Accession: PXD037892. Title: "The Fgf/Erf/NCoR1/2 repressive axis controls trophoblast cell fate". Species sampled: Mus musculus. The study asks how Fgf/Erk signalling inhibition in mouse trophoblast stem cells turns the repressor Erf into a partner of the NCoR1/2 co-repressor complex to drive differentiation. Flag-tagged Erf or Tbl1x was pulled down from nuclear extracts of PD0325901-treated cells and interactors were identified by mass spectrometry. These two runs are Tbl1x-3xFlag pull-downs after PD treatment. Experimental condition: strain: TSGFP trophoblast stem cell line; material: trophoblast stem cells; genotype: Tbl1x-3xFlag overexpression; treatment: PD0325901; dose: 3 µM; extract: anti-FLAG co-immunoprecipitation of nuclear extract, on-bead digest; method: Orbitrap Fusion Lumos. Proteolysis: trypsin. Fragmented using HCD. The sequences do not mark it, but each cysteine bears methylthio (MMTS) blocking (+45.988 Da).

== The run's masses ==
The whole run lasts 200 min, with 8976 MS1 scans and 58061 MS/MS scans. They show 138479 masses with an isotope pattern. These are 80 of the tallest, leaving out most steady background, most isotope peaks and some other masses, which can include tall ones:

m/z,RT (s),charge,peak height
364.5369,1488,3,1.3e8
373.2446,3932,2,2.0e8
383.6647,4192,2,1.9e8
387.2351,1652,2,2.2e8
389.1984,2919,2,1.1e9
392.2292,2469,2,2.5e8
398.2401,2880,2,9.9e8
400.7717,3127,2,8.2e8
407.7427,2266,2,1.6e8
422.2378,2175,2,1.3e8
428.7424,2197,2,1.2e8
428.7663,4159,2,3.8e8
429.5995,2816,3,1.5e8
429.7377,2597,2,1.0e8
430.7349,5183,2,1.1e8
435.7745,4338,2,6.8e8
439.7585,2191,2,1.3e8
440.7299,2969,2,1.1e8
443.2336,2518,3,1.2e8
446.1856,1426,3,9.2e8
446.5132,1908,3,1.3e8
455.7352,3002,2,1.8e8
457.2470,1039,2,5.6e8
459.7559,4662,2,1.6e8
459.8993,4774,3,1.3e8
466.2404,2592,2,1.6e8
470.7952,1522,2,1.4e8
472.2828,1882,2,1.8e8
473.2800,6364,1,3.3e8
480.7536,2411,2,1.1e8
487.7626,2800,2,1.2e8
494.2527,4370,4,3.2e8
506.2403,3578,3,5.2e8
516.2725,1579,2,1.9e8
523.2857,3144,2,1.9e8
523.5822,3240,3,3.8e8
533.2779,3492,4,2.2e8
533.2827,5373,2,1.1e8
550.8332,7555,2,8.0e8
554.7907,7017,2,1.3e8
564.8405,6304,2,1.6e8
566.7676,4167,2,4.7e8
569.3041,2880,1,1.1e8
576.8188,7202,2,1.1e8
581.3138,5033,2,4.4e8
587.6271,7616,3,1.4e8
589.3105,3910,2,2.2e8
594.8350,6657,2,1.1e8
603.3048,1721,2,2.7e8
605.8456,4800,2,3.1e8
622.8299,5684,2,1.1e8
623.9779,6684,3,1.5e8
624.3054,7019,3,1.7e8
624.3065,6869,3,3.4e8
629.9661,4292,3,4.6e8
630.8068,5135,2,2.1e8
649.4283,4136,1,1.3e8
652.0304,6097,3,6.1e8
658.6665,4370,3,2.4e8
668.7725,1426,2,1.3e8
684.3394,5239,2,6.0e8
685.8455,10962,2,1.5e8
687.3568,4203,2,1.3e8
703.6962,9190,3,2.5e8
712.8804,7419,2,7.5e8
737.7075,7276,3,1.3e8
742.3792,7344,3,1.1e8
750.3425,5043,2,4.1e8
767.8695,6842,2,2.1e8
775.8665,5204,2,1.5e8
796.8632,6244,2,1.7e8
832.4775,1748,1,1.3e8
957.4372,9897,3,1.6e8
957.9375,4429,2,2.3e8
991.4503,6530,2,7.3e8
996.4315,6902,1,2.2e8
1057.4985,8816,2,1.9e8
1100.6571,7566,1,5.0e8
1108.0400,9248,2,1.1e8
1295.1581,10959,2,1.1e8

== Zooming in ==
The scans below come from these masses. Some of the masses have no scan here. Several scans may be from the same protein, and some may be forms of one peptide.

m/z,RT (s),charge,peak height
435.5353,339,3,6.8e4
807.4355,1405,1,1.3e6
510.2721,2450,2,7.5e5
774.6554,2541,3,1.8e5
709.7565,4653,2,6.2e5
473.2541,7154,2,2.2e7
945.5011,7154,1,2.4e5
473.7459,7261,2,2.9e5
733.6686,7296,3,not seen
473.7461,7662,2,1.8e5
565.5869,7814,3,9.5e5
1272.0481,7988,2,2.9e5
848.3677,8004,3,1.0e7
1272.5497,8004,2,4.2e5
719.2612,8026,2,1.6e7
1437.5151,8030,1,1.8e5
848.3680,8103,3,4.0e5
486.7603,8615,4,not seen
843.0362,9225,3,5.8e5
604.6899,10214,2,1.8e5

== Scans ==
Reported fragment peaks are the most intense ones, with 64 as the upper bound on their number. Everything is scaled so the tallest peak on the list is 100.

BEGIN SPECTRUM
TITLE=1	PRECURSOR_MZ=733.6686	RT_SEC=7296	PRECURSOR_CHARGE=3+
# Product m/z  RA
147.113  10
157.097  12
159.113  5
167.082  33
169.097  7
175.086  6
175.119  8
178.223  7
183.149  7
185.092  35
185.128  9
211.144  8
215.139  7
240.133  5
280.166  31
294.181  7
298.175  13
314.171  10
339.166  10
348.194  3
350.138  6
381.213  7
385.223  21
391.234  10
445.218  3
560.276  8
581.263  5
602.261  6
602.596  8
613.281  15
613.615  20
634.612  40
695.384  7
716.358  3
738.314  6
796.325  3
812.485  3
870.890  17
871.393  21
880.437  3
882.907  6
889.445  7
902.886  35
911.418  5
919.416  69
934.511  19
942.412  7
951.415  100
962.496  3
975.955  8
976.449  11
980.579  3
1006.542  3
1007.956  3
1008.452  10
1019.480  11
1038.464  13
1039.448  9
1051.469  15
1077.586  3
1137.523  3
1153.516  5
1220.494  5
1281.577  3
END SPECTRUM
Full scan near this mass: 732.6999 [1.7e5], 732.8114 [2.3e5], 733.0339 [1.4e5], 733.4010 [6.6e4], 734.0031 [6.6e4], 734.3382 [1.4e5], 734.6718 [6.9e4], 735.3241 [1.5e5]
ID: PSLPPFERPEAEAM[Oxidation]CTSFK
Reliability: 0.85
Source protein: Albumin (Alb, P07724)
Annotation: 147.113 y_1; 294.181 y_2; 381.213 y_3; 902.886 y_15^2+; 951.415 y_16^2+; 634.612 y_16^3+; 1007.956 y_17^2+; 1051.469 y_18^2+; 185.092 b_2; 298.175 b_3; 870.890 y_15-64^2+; 919.416 y_16-64^2+; 942.412 y_16-18^2+; 975.955 y_17-64^2+; 1019.480 y_18-64^2+; 167.082 b_2-18; 280.166 b_3-18; 157.097 a_2; 871.393 y_15-64^2+ 13C; 976.449 y_17-64^2+ 13C

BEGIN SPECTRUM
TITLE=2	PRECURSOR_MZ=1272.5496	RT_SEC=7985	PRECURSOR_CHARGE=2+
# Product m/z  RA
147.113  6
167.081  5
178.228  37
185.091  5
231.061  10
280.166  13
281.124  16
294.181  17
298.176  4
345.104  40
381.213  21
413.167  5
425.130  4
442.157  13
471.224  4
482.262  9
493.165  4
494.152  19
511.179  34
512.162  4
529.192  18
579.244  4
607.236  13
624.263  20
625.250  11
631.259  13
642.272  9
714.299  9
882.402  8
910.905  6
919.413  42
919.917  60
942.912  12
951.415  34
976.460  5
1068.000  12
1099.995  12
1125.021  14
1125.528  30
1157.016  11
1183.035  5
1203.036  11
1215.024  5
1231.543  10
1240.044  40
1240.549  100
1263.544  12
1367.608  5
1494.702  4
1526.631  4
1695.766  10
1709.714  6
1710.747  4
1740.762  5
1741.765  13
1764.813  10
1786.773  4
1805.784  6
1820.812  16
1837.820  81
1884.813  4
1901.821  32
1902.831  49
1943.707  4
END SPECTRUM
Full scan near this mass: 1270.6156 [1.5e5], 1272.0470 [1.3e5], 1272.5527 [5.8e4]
ID: DDNPSLPPFERPEAEAM[Oxidation]CTSFK isolated at M+1
Reliability: 0.85
Also possible: DDNPSLPP[Oxidation]FERPEAEAMCTSFK isolated at M+1, probability 0.05
Source protein: Albumin (Alb, P07724)
Annotation for the first candidate: 147.113 y_1; 294.181 y_2; 381.213 y_3; 482.262 y_4; 631.259 y_5; 1901.821 y_16; 951.415 y_16^2+; 1099.995 y_19^2+; 1157.016 y_20^2+; 231.061 b_2; 345.104 b_3; 442.157 b_4; 529.192 b_5; 642.272 b_6; 714.299 y_6-64; 1367.608 y_12-64; 1740.762 y_15-64; 1786.773 y_15-18; 1837.820 y_16-64; 919.413 y_16-64^2+; 1068.000 y_19-64^2+; 1125.021 y_20-64^2+; 425.130 b_4-17; 511.179 b_5-18; 512.162 b_5-17; 624.263 b_6-18; 625.250 b_6-17; 1240.044 parent-64^2+; 1263.544 parent-17^2+; 280.166 internal PSL-18; 298.176 internal PSL; 471.224 internal PPFE; 919.917 y_16-64^2+ 13C; 1125.528 y_20-64^2+ 13C; 1240.549 parent-64^2+ 13C; 1741.765 y_15-64 13C; 1902.831 y_16 13C

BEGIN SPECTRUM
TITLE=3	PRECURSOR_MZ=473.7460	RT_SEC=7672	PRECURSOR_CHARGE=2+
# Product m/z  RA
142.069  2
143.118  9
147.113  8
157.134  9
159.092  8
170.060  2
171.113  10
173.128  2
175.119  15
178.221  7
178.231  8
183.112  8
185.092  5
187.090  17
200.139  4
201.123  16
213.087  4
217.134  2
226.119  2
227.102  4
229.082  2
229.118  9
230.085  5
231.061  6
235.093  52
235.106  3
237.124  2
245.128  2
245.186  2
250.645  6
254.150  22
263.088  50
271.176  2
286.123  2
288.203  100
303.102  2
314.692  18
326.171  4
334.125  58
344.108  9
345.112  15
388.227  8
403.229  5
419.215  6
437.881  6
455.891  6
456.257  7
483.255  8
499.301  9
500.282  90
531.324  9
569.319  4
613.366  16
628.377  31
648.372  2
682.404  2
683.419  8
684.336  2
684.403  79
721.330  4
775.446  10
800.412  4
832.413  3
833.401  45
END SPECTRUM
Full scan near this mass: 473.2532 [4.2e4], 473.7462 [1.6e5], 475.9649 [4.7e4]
ID: LCAIPN[Deamidated]LR
Reliability: 0.99
Source protein: Albumin (Alb, P07724)
Annotation: 175.119 y_1; 288.203 y_2; 403.229 y_3; 500.282 y_4; 250.645 y_4^2+; 613.366 y_5; 684.403 y_6; 833.401 y_7; 263.088 b_2; 334.125 b_3; 271.176 y_2-17; 483.255 y_4-17; 235.093 a_2; 185.092 internal PN[Deamidated]-28; 201.123 internal N[Deamidated]L-28; 213.087 internal PN[Deamidated]; 229.118 internal N[Deamidated]L; 326.171 internal IPN[Deamidated]

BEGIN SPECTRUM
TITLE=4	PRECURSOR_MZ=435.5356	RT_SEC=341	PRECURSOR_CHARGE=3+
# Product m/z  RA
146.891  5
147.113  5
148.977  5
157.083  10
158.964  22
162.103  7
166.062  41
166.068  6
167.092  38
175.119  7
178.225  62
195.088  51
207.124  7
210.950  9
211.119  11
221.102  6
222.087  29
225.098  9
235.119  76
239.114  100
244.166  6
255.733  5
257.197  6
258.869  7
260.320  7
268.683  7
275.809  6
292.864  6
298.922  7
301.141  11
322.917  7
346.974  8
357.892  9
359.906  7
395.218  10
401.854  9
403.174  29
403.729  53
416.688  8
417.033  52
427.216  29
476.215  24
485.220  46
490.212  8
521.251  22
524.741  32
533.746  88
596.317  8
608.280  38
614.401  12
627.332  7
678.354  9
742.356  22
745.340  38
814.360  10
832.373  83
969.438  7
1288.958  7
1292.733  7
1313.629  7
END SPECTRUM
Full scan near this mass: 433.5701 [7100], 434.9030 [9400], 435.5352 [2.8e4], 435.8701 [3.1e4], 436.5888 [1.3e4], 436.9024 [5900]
ID: THPHSHSSMQR
Reliability: 0.99
Source protein: Protein Jade-3 (Jade3, Q6IE82)
Annotation: 175.119 y_1; 521.251 y_4; 608.280 y_5; 745.340 y_6; 832.373 y_7; 416.688 y_7^2+; 969.438 y_8; 485.220 y_8^2+; 533.746 y_9^2+; 401.854 y_10^3+; 239.114 b_2; 814.360 y_7-18; 476.215 y_8-18^2+; 524.741 y_9-18^2+; 221.102 b_2-18; 211.119 a_2; 207.124 internal HP-28; 225.098 internal HS; 235.119 internal HP

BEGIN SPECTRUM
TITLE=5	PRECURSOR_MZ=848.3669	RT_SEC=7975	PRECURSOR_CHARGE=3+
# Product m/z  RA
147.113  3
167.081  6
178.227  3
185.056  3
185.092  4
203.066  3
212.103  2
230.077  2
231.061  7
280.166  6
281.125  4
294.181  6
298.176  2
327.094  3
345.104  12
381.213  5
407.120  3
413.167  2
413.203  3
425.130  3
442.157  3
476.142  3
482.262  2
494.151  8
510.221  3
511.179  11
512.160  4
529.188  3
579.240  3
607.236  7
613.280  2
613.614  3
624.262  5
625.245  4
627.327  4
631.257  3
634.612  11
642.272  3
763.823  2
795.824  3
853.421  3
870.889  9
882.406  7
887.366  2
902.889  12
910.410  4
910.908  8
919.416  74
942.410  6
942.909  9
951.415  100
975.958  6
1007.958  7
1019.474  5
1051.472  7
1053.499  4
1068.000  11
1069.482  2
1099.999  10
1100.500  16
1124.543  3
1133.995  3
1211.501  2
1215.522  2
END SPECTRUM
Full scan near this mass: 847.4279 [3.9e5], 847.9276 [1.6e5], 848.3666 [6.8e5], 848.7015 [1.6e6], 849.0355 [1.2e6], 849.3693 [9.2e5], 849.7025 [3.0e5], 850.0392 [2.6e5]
Against scan 1, this peptide measures about 344.09 Da heavier. Shared peaks include scan 1's y_1, y_2, y_3, y_15^2+, y_16^2+, y_17^2+ and y_18^2+. Shifted by that mass: that scan's b_2 to 529.188 (b_5 here), b_3 to 642.272 (b_6 here).
ID: DDNPSLPPFERPEAEAM[Oxidation]CTSFK
Reliability: 0.99
Source protein: Albumin (Alb, P07724)
Annotation: 147.113 y_1; 294.181 y_2; 381.213 y_3; 482.262 y_4; 631.257 y_5; 902.889 y_15^2+; 951.415 y_16^2+; 1007.958 y_17^2+; 1051.472 y_18^2+; 1099.999 y_19^2+; 231.061 b_2; 345.104 b_3; 442.157 b_4; 529.188 b_5; 642.272 b_6; 1211.501 y_11-64; 870.889 y_15-64^2+; 919.416 y_16-64^2+; 942.410 y_16-18^2+; 942.909 y_16-17^2+; 975.958 y_17-64^2+; 1019.474 y_18-64^2+; 1068.000 y_19-64^2+; 327.094 b_3-18; 425.130 b_4-17; 511.179 b_5-18; 512.160 b_5-17; 624.262 b_6-18; 625.245 b_6-17; 203.066 a_2; 167.081 internal PS-18; 185.092 internal PS; 212.103 internal NP; 230.077 internal DN; 280.166 internal PSL-18; 298.176 internal PSL; 627.327 internal PPFER; 1100.500 y_19^2+ 13C

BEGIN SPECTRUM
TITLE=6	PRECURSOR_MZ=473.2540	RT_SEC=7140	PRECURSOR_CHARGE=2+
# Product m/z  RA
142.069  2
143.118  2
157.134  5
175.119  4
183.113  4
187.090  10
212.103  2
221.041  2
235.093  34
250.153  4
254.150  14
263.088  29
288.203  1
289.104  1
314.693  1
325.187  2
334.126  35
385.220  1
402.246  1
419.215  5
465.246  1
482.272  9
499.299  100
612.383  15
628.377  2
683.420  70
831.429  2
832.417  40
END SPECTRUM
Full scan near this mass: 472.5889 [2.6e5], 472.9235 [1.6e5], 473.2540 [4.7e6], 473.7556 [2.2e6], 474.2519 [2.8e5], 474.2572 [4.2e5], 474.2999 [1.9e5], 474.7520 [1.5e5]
Against scan 3, this peptide measures about 0.98 Da lighter. Recurring here: scan 3's b_2, b_3, y_1 and y_2. Shifted by that mass, divided by the ion's charge: scan 3's y_3 to 402.246, y_4 to 499.299, y_4^2+ to 250.153, y_5 to 612.383, y_6 to 683.420.
ID: LCAIPNLR
Reliability: 0.99
Source protein: Albumin (Alb, P07724)
Annotation: 175.119 y_1; 288.203 y_2; 402.246 y_3; 499.299 y_4; 250.153 y_4^2+; 612.383 y_5; 683.420 y_6; 832.417 y_7; 263.088 b_2; 334.126 b_3; 385.220 y_3-17; 482.272 y_4-17; 235.093 a_2; 212.103 internal PN; 221.041 internal CA; 325.187 internal IPN

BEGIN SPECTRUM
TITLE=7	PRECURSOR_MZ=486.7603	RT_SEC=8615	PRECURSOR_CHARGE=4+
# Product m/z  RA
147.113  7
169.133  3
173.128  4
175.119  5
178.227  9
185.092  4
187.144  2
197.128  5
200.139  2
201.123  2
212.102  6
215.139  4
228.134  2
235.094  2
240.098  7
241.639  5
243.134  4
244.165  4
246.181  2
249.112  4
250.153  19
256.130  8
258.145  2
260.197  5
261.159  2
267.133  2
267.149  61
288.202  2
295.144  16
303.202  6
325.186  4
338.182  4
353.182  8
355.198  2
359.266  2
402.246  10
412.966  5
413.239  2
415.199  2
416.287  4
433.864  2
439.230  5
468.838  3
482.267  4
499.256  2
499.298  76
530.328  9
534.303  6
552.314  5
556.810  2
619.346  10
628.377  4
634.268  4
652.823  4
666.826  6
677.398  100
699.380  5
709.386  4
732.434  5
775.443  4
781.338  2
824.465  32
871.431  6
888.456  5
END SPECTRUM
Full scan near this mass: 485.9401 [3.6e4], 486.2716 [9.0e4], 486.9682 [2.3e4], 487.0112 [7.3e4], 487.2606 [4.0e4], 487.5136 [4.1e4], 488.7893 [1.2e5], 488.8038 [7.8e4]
Against scan 6, the neutral mass is about 998.52 Da heavier. Shared peaks include that scan's y_1, y_2, y_3, y_4 and y_4^2+.
ID: SLHTLFGDKLCAIPNLR
Reliability: 0.99
Source protein: Albumin (Alb, P07724)
Annotation: 175.119 y_1; 288.202 y_2; 402.246 y_3; 499.298 y_4; 250.153 y_4^2+; 201.123 b_2; 338.182 b_3; 439.230 b_4; 552.314 b_5; 699.380 b_6; 871.431 b_8; 556.810 b_10^2+; 666.826 b_12^2+; 241.639 y_4-17^2+; 534.303 b_5-18; 173.128 a_2; 325.186 internal IPN

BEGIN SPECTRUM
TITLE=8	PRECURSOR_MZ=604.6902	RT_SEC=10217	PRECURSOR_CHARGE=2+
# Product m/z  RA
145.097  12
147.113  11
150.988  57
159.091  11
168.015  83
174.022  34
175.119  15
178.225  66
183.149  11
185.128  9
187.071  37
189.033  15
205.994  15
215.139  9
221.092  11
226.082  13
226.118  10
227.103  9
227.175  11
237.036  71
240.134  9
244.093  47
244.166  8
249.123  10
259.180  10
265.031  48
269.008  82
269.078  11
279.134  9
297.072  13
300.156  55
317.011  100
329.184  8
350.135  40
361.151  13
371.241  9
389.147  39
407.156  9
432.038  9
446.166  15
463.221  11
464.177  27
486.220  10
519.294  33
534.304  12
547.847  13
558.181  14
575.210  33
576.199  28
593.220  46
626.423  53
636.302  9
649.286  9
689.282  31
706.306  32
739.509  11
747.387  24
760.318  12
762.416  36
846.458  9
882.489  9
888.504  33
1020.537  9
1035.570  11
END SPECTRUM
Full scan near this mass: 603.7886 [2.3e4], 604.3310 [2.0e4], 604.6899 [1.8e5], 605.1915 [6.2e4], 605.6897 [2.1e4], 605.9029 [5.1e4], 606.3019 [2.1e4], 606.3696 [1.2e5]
ID: ENYGELADCC
Reliability: 0.99
Source protein: Albumin (Alb, P07724)
Annotation: 168.015 y_1; 317.011 y_2; 432.038 y_3; 244.093 b_2; 407.156 b_3; 464.177 b_4; 593.220 b_5; 706.306 b_6; 226.082 b_2-18; 389.147 b_3-18; 446.166 b_4-18; 575.210 b_5-18; 576.199 b_5-17; 689.282 b_6-17; 760.318 b_7-17; 300.156 internal GEL; 350.135 internal YGE; 463.221 internal YGEL

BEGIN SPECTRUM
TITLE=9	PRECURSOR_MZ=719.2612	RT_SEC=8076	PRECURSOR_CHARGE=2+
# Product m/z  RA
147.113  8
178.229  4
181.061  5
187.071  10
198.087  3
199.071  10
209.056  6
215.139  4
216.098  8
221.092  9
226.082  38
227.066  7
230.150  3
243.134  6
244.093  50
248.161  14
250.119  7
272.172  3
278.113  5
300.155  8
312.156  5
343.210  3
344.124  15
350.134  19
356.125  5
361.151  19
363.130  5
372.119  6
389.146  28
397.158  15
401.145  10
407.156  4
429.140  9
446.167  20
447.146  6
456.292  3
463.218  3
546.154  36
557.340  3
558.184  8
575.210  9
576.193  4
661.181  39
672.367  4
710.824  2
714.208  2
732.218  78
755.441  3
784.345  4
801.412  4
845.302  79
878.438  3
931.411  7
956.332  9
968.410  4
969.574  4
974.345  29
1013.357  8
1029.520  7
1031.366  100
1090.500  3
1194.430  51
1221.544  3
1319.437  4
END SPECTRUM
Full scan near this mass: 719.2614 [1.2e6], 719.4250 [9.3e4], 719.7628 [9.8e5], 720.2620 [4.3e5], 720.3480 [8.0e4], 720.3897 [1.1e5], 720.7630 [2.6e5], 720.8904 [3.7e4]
Against scan 8, the neutral mass is about 229.14 Da heavier. Shared peaks include scan 8's b_2 and b_3. Shifted by that mass: scan 8's y_1 to 397.158 (y_3 here), y_2 to 546.154 (y_4 here), y_3 to 661.181 (y_5 here).
ID: ENYGELADCCTK
Reliability: 0.99
Source protein: Albumin (Alb, P07724)
Annotation: 147.113 y_1; 248.161 y_2; 397.158 y_3; 546.154 y_4; 661.181 y_5; 732.218 y_6; 845.302 y_7; 974.345 y_8; 1031.366 y_9; 1194.430 y_10; 244.093 b_2; 407.156 b_3; 230.150 y_2-18; 714.208 y_6-18; 956.332 y_8-18; 1013.357 y_9-18; 226.082 b_2-18; 227.066 b_2-17; 389.146 b_3-18; 446.167 b_4-18; 575.210 b_5-18; 576.193 b_5-17; 216.098 a_2; 187.071 internal GE; 215.139 internal EL-28; 221.092 internal YG; 243.134 internal EL; 250.119 internal NY-28; 278.113 internal NY; 300.155 internal GEL; 350.134 internal YGE; 463.218 internal YGEL

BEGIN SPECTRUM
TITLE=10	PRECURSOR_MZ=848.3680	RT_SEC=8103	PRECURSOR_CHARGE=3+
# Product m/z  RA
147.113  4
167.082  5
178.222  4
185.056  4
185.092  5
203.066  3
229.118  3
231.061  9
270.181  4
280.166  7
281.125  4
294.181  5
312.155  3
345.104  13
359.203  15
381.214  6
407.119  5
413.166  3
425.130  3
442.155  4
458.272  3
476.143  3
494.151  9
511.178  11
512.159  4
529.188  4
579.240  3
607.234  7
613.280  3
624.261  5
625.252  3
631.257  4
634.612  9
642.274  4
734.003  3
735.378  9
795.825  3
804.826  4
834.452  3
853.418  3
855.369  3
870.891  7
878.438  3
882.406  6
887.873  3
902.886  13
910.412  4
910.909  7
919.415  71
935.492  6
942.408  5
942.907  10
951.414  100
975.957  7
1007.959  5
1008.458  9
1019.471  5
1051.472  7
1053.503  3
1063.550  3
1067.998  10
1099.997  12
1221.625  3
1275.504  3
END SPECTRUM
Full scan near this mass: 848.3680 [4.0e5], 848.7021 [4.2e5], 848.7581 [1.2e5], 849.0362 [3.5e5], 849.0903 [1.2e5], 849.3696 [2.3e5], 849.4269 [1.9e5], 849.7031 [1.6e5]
Same precursor as scan 5, but 2 min later. Recurring here: that scan's y_2, y_3, y_5, y_15^2+, y_16^2+, y_17^2+, y_18^2+ and y_19^2+.
ID: DDNPSLPPFERPEAEAM[Oxidation]CTSFK
Reliability: 0.99
Source protein: Albumin (Alb, P07724)
Annotation: 147.113 y_1; 294.181 y_2; 381.214 y_3; 631.257 y_5; 1275.504 y_11; 902.886 y_15^2+; 951.414 y_16^2+; 1007.959 y_17^2+; 1051.472 y_18^2+; 1099.997 y_19^2+; 231.061 b_2; 345.104 b_3; 442.155 b_4; 529.188 b_5; 642.274 b_6; 870.891 y_15-64^2+; 919.415 y_16-64^2+; 942.408 y_16-18^2+; 942.907 y_16-17^2+; 975.957 y_17-64^2+; 1019.471 y_18-64^2+; 1067.998 y_19-64^2+; 425.130 b_4-17; 511.178 b_5-18; 512.159 b_5-17; 624.261 b_6-18; 625.252 b_6-17; 203.066 a_2; 167.082 internal PS-18; 185.092 internal PS; 1008.458 y_17^2+ 13C
Likely interfering peptide: GLVEPVDVVDNADGTQTVNYVPSR, 3+, precursor 848.76. Ions: 270.181 b_3; 359.203 y_3; 458.272 y_4; 735.378 y_6; 935.492 y_8; 1063.550 y_9; 1221.625 y_11

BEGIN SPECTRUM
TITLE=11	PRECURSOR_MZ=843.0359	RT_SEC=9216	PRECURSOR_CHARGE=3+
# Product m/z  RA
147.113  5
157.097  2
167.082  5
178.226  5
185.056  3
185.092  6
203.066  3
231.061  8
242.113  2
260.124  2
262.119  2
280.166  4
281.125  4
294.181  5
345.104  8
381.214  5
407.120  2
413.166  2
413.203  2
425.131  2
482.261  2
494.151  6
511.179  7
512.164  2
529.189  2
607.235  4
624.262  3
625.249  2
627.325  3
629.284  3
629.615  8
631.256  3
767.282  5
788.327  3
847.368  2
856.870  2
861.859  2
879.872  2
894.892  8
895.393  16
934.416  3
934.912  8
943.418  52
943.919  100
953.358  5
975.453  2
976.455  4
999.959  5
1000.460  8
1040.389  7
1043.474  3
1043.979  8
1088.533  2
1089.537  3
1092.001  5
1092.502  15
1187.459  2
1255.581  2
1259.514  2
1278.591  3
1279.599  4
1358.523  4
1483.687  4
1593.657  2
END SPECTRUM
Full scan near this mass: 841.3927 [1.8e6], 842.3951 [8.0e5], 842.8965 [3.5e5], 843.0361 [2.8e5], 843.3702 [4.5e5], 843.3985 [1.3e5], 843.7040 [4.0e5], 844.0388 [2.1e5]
Relative to scan 5, this peptide measures about 15.99 Da lighter. Shared peaks include that scan's b_2, b_3, b_5, y_1, y_2, y_3, y_4 and y_5. Shifted by that mass, divided by the ion's charge: scan 5's y_15^2+ to 894.892, y_16^2+ to 943.418, y_17^2+ to 999.959, y_18^2+ to 1043.474, y_19^2+ to 1092.001.
ID: DDNPSLPPFERPEAEAMCTSFK
Reliability: 0.99
Source protein: Albumin (Alb, P07724)
Annotation: 147.113 y_1; 294.181 y_2; 381.214 y_3; 482.261 y_4; 631.256 y_5; 1259.514 y_11; 894.892 y_15^2+; 943.418 y_16^2+; 999.959 y_17^2+; 1043.474 y_18^2+; 1092.001 y_19^2+; 231.061 b_2; 345.104 b_3; 529.189 b_5; 934.416 y_16-18^2+; 934.912 y_16-17^2+; 425.131 b_4-17; 511.179 b_5-18; 512.164 b_5-17; 624.262 b_6-18; 625.249 b_6-17; 203.066 a_2; 627.325 internal PPFER; 895.393 y_15^2+ 13C; 943.919 y_16^2+ 13C; 1000.460 y_17^2+ 13C

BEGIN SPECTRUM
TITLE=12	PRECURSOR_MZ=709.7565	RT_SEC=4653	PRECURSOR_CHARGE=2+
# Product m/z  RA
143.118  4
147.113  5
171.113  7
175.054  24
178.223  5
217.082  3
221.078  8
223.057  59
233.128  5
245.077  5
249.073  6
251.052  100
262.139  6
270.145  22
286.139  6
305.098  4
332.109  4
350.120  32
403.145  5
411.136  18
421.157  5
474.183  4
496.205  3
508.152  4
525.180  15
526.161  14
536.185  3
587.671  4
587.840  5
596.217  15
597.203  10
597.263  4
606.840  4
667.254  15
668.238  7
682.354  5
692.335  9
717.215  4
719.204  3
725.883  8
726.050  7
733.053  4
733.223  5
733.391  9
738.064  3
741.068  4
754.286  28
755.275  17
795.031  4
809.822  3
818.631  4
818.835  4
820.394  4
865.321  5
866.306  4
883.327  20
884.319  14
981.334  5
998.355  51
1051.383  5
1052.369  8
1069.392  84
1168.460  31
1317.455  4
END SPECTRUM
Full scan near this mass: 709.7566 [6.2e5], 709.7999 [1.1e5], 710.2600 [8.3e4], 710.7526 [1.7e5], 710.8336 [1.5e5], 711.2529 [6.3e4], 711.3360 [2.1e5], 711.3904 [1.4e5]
ID: TCVADESAANCDK
Reliability: 0.99
Source protein: Albumin (Alb, P07724)
Annotation: 147.113 y_1; 262.139 y_2; 411.136 y_3; 525.180 y_4; 596.217 y_5; 667.254 y_6; 754.286 y_7; 883.327 y_8; 998.355 y_9; 1069.392 y_10; 1168.460 y_11; 1317.455 y_12; 251.052 b_2; 350.120 b_3; 421.157 b_4; 536.185 b_5; 508.152 y_4-17; 865.321 y_8-18; 866.306 y_8-17; 981.334 y_9-17; 1051.383 y_10-18; 1052.369 y_10-17; 332.109 b_3-18; 403.145 b_4-18; 223.057 a_2; 143.118 internal VA-28; 171.113 internal VA; 217.082 internal ES; 221.078 internal CV-28; 245.077 internal DE; 249.073 internal CV; 286.139 internal VAD

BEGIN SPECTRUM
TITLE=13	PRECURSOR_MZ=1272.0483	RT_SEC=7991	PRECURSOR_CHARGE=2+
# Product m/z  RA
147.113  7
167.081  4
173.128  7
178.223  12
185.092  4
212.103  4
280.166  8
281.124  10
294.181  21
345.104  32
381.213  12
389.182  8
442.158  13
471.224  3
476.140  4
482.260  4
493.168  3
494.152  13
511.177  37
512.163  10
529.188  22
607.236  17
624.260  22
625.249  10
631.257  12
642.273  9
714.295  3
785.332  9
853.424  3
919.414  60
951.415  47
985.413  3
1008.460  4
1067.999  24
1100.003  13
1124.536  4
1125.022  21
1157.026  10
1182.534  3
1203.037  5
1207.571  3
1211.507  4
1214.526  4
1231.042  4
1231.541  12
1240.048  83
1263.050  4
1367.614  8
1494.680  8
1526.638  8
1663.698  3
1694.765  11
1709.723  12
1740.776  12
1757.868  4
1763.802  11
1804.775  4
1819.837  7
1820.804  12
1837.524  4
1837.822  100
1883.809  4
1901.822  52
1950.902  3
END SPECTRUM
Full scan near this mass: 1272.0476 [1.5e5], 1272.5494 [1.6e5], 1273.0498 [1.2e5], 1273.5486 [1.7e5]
Same neutral mass as scan 10, in a different charge state, but 2 min earlier. Shared peaks include scan 10's b_5, b_6, y_1, y_2, y_3, y_5, y_16^2+ and y_19^2+.
ID: DDNPSLPPFERPEAEAM[Oxidation]CTSFK
Reliability: 0.99
Source protein: Albumin (Alb, P07724)
Annotation: 147.113 y_1; 294.181 y_2; 381.213 y_3; 482.260 y_4; 631.257 y_5; 1804.775 y_15; 1901.822 y_16; 951.415 y_16^2+; 1100.003 y_19^2+; 1157.026 y_20^2+; 1214.526 y_21^2+; 345.104 b_3; 442.158 b_4; 529.188 b_5; 642.273 b_6; 1494.680 b_13; 1694.765 b_15; 714.295 y_6-64; 785.332 y_7-64; 985.413 y_9-64; 1211.507 y_11-64; 1367.614 y_12-64; 1740.776 y_15-64; 1837.822 y_16-64; 1883.809 y_16-18; 919.414 y_16-64^2+; 1950.902 y_17-64; 1067.999 y_19-64^2+; 1125.022 y_20-64^2+; 1182.534 y_21-64^2+; 511.177 b_5-18; 512.163 b_5-17; 624.260 b_6-18; 625.249 b_6-17; 1240.048 parent-64^2+; 1263.050 parent-18^2+; 167.081 internal PS-18; 185.092 internal PS; 212.103 internal NP; 471.224 internal PPFE

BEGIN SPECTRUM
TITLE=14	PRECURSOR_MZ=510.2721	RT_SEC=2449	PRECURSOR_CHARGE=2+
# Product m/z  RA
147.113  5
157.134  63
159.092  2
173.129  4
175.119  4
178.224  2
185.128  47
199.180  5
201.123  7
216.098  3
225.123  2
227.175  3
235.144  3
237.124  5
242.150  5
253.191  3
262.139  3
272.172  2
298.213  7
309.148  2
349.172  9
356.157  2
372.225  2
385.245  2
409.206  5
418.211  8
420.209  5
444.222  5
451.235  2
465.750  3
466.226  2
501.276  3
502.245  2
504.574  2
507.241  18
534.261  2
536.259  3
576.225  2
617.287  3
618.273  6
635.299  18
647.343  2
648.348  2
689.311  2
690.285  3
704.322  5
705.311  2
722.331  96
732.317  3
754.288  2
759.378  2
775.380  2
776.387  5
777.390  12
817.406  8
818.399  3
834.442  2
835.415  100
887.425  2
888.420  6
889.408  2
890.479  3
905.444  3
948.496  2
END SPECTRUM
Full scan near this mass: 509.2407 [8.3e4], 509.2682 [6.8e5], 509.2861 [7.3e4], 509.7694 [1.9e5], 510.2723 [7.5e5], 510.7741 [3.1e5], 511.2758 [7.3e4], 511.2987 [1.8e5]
ID: ALLSQSASDK
Reliability: 0.99
Source protein: UPF0711 protein C18orf21 homolog (Q5XFZ0)
Annotation: 147.113 y_1; 262.139 y_2; 349.172 y_3; 420.209 y_4; 507.241 y_5; 635.299 y_6; 722.331 y_7; 835.415 y_8; 418.211 y_8^2+; 948.496 y_9; 185.128 b_2; 298.213 b_3; 385.245 b_4; 617.287 y_6-18; 618.273 y_6-17; 309.148 y_6-18^2+; 704.322 y_7-18; 705.311 y_7-17; 817.406 y_8-18; 409.206 y_8-18^2+; 465.750 y_9-18^2+; 157.134 a_2; 173.129 internal LS-28; 199.180 internal LL-28; 201.123 internal LS; 216.098 internal SQ; 227.175 internal LL

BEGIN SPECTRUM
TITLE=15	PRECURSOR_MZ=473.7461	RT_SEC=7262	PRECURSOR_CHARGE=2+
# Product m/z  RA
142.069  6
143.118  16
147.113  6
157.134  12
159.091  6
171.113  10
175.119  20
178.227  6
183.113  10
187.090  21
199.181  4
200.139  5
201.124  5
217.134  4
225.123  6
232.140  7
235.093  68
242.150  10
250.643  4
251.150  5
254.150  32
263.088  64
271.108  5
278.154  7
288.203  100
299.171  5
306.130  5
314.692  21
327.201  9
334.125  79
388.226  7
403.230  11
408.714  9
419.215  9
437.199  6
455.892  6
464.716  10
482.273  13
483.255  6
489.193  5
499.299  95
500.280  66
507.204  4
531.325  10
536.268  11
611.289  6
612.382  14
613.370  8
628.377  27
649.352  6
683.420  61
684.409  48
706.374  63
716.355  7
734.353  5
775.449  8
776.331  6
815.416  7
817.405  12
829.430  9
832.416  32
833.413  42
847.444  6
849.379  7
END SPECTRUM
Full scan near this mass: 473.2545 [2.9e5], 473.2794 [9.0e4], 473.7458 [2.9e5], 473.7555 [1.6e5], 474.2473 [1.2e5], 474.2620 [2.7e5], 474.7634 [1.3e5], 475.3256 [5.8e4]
Same precursor as scan 3, but 7 min earlier. The peaks in common include scan 3's y_1, y_2, y_3, y_4, y_4^2+, y_5, y_6 and y_7.
ID: LCAIPN[Deamidated]LR
Reliability: 0.99
Source protein: Albumin (Alb, P07724)
Annotation: 175.119 y_1; 288.203 y_2; 403.230 y_3; 500.280 y_4; 250.643 y_4^2+; 613.370 y_5; 684.409 y_6; 833.413 y_7; 263.088 b_2; 334.125 b_3; 482.273 y_4-18; 483.255 y_4-17; 235.093 a_2; 306.130 a_3

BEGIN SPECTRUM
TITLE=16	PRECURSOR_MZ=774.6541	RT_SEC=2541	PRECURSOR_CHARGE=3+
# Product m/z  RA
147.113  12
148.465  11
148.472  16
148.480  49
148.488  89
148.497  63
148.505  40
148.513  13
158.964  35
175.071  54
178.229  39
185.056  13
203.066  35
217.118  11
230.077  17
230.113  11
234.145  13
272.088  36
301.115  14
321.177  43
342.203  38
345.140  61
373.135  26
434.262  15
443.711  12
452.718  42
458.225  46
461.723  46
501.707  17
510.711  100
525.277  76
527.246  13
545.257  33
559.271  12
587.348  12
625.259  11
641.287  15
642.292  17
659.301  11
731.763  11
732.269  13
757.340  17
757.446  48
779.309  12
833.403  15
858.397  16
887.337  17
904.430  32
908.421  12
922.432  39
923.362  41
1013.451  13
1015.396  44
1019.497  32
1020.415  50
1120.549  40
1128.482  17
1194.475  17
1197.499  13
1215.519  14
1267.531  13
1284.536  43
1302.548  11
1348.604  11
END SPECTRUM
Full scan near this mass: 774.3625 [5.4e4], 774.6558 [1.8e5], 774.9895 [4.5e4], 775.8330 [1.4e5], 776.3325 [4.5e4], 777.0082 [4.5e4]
ID: DSSTETEHQLSSPGSSS[Phospho]PGHSK
Reliability: 0.80
Also possible: DSSTETEHQLSSPGSS[Phospho]SPGHSK, probability 0.15
Source protein: Protein Jade-3 (Jade3, Q6IE82)
Annotation for the first candidate: 147.113 y_1; 234.145 y_2; 525.277 y_5; 779.309 y_7; 923.362 y_9; 1020.415 y_10; 510.711 y_10^2+; 1194.475 y_12; 203.066 b_2; 887.337 b_8; 1015.396 b_9; 1128.482 b_10; 1215.519 b_11; 1302.548 b_12; 217.118 y_2-17; 922.432 y_10-98; 461.723 y_10-98^2+; 501.707 y_10-18^2+; 185.056 b_2-18; 272.088 b_3-18; 373.135 b_4-18; 732.269 b_7-18; 1197.499 b_11-18; 1284.536 b_12-18; 175.071 a_2

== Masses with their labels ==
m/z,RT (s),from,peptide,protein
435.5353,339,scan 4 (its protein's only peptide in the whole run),THPHSHSSMQR,Jade3 (rests on one peptide)
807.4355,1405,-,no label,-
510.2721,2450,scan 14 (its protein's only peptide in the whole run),ALLSQSASDK,UPF0711 protein C18orf21 homolog (Q5XFZ0) (rests on one peptide)
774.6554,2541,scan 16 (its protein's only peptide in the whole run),DSSTETEHQLSSPGSSS[Phospho]PGHSK (site uncertain),Jade3 (rests on one peptide)
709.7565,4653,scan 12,TCVADESAANCDK,Alb
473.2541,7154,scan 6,LCAIPNLR,Alb
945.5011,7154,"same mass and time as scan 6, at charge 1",LCAIPNLR,Alb
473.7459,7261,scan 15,LCAIPN[Deamidated]LR,Alb
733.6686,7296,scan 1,PSLPPFERPEAEAM[Oxidation]CTSFK,Alb
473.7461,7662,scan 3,LCAIPN[Deamidated]LR,Alb
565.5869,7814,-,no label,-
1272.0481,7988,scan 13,DDNPSLPPFERPEAEAM[Oxidation]CTSFK,Alb
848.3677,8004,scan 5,DDNPSLPPFERPEAEAM[Oxidation]CTSFK,Alb
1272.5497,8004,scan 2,DDNPSLPPFERPEAEAM[Oxidation]CTSFK isolated at M+1 (site uncertain),Alb
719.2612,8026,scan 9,ENYGELADCCTK,Alb
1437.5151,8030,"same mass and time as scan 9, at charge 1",ENYGELADCCTK,Alb
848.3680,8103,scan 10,DDNPSLPPFERPEAEAM[Oxidation]CTSFK,Alb
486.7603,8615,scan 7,SLHTLFGDKLCAIPNLR,Alb
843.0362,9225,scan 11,DDNPSLPPFERPEAEAMCTSFK,Alb
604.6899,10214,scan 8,ENYGELADCC,Alb

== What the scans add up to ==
- Scans 1, 2, 3, 5, 6, 7, 8, 9, 10, 11, 12, 13 and 15: 7 peptides of Albumin (Alb, P07724). These scans cover residues 76-117 and 131-152 of its 608 residues.
- Scans 4 and 16: 2 peptides of Protein Jade-3 (Jade3, Q6IE82). These scans cover residues 555-576 and 813-823 of its 823 residues.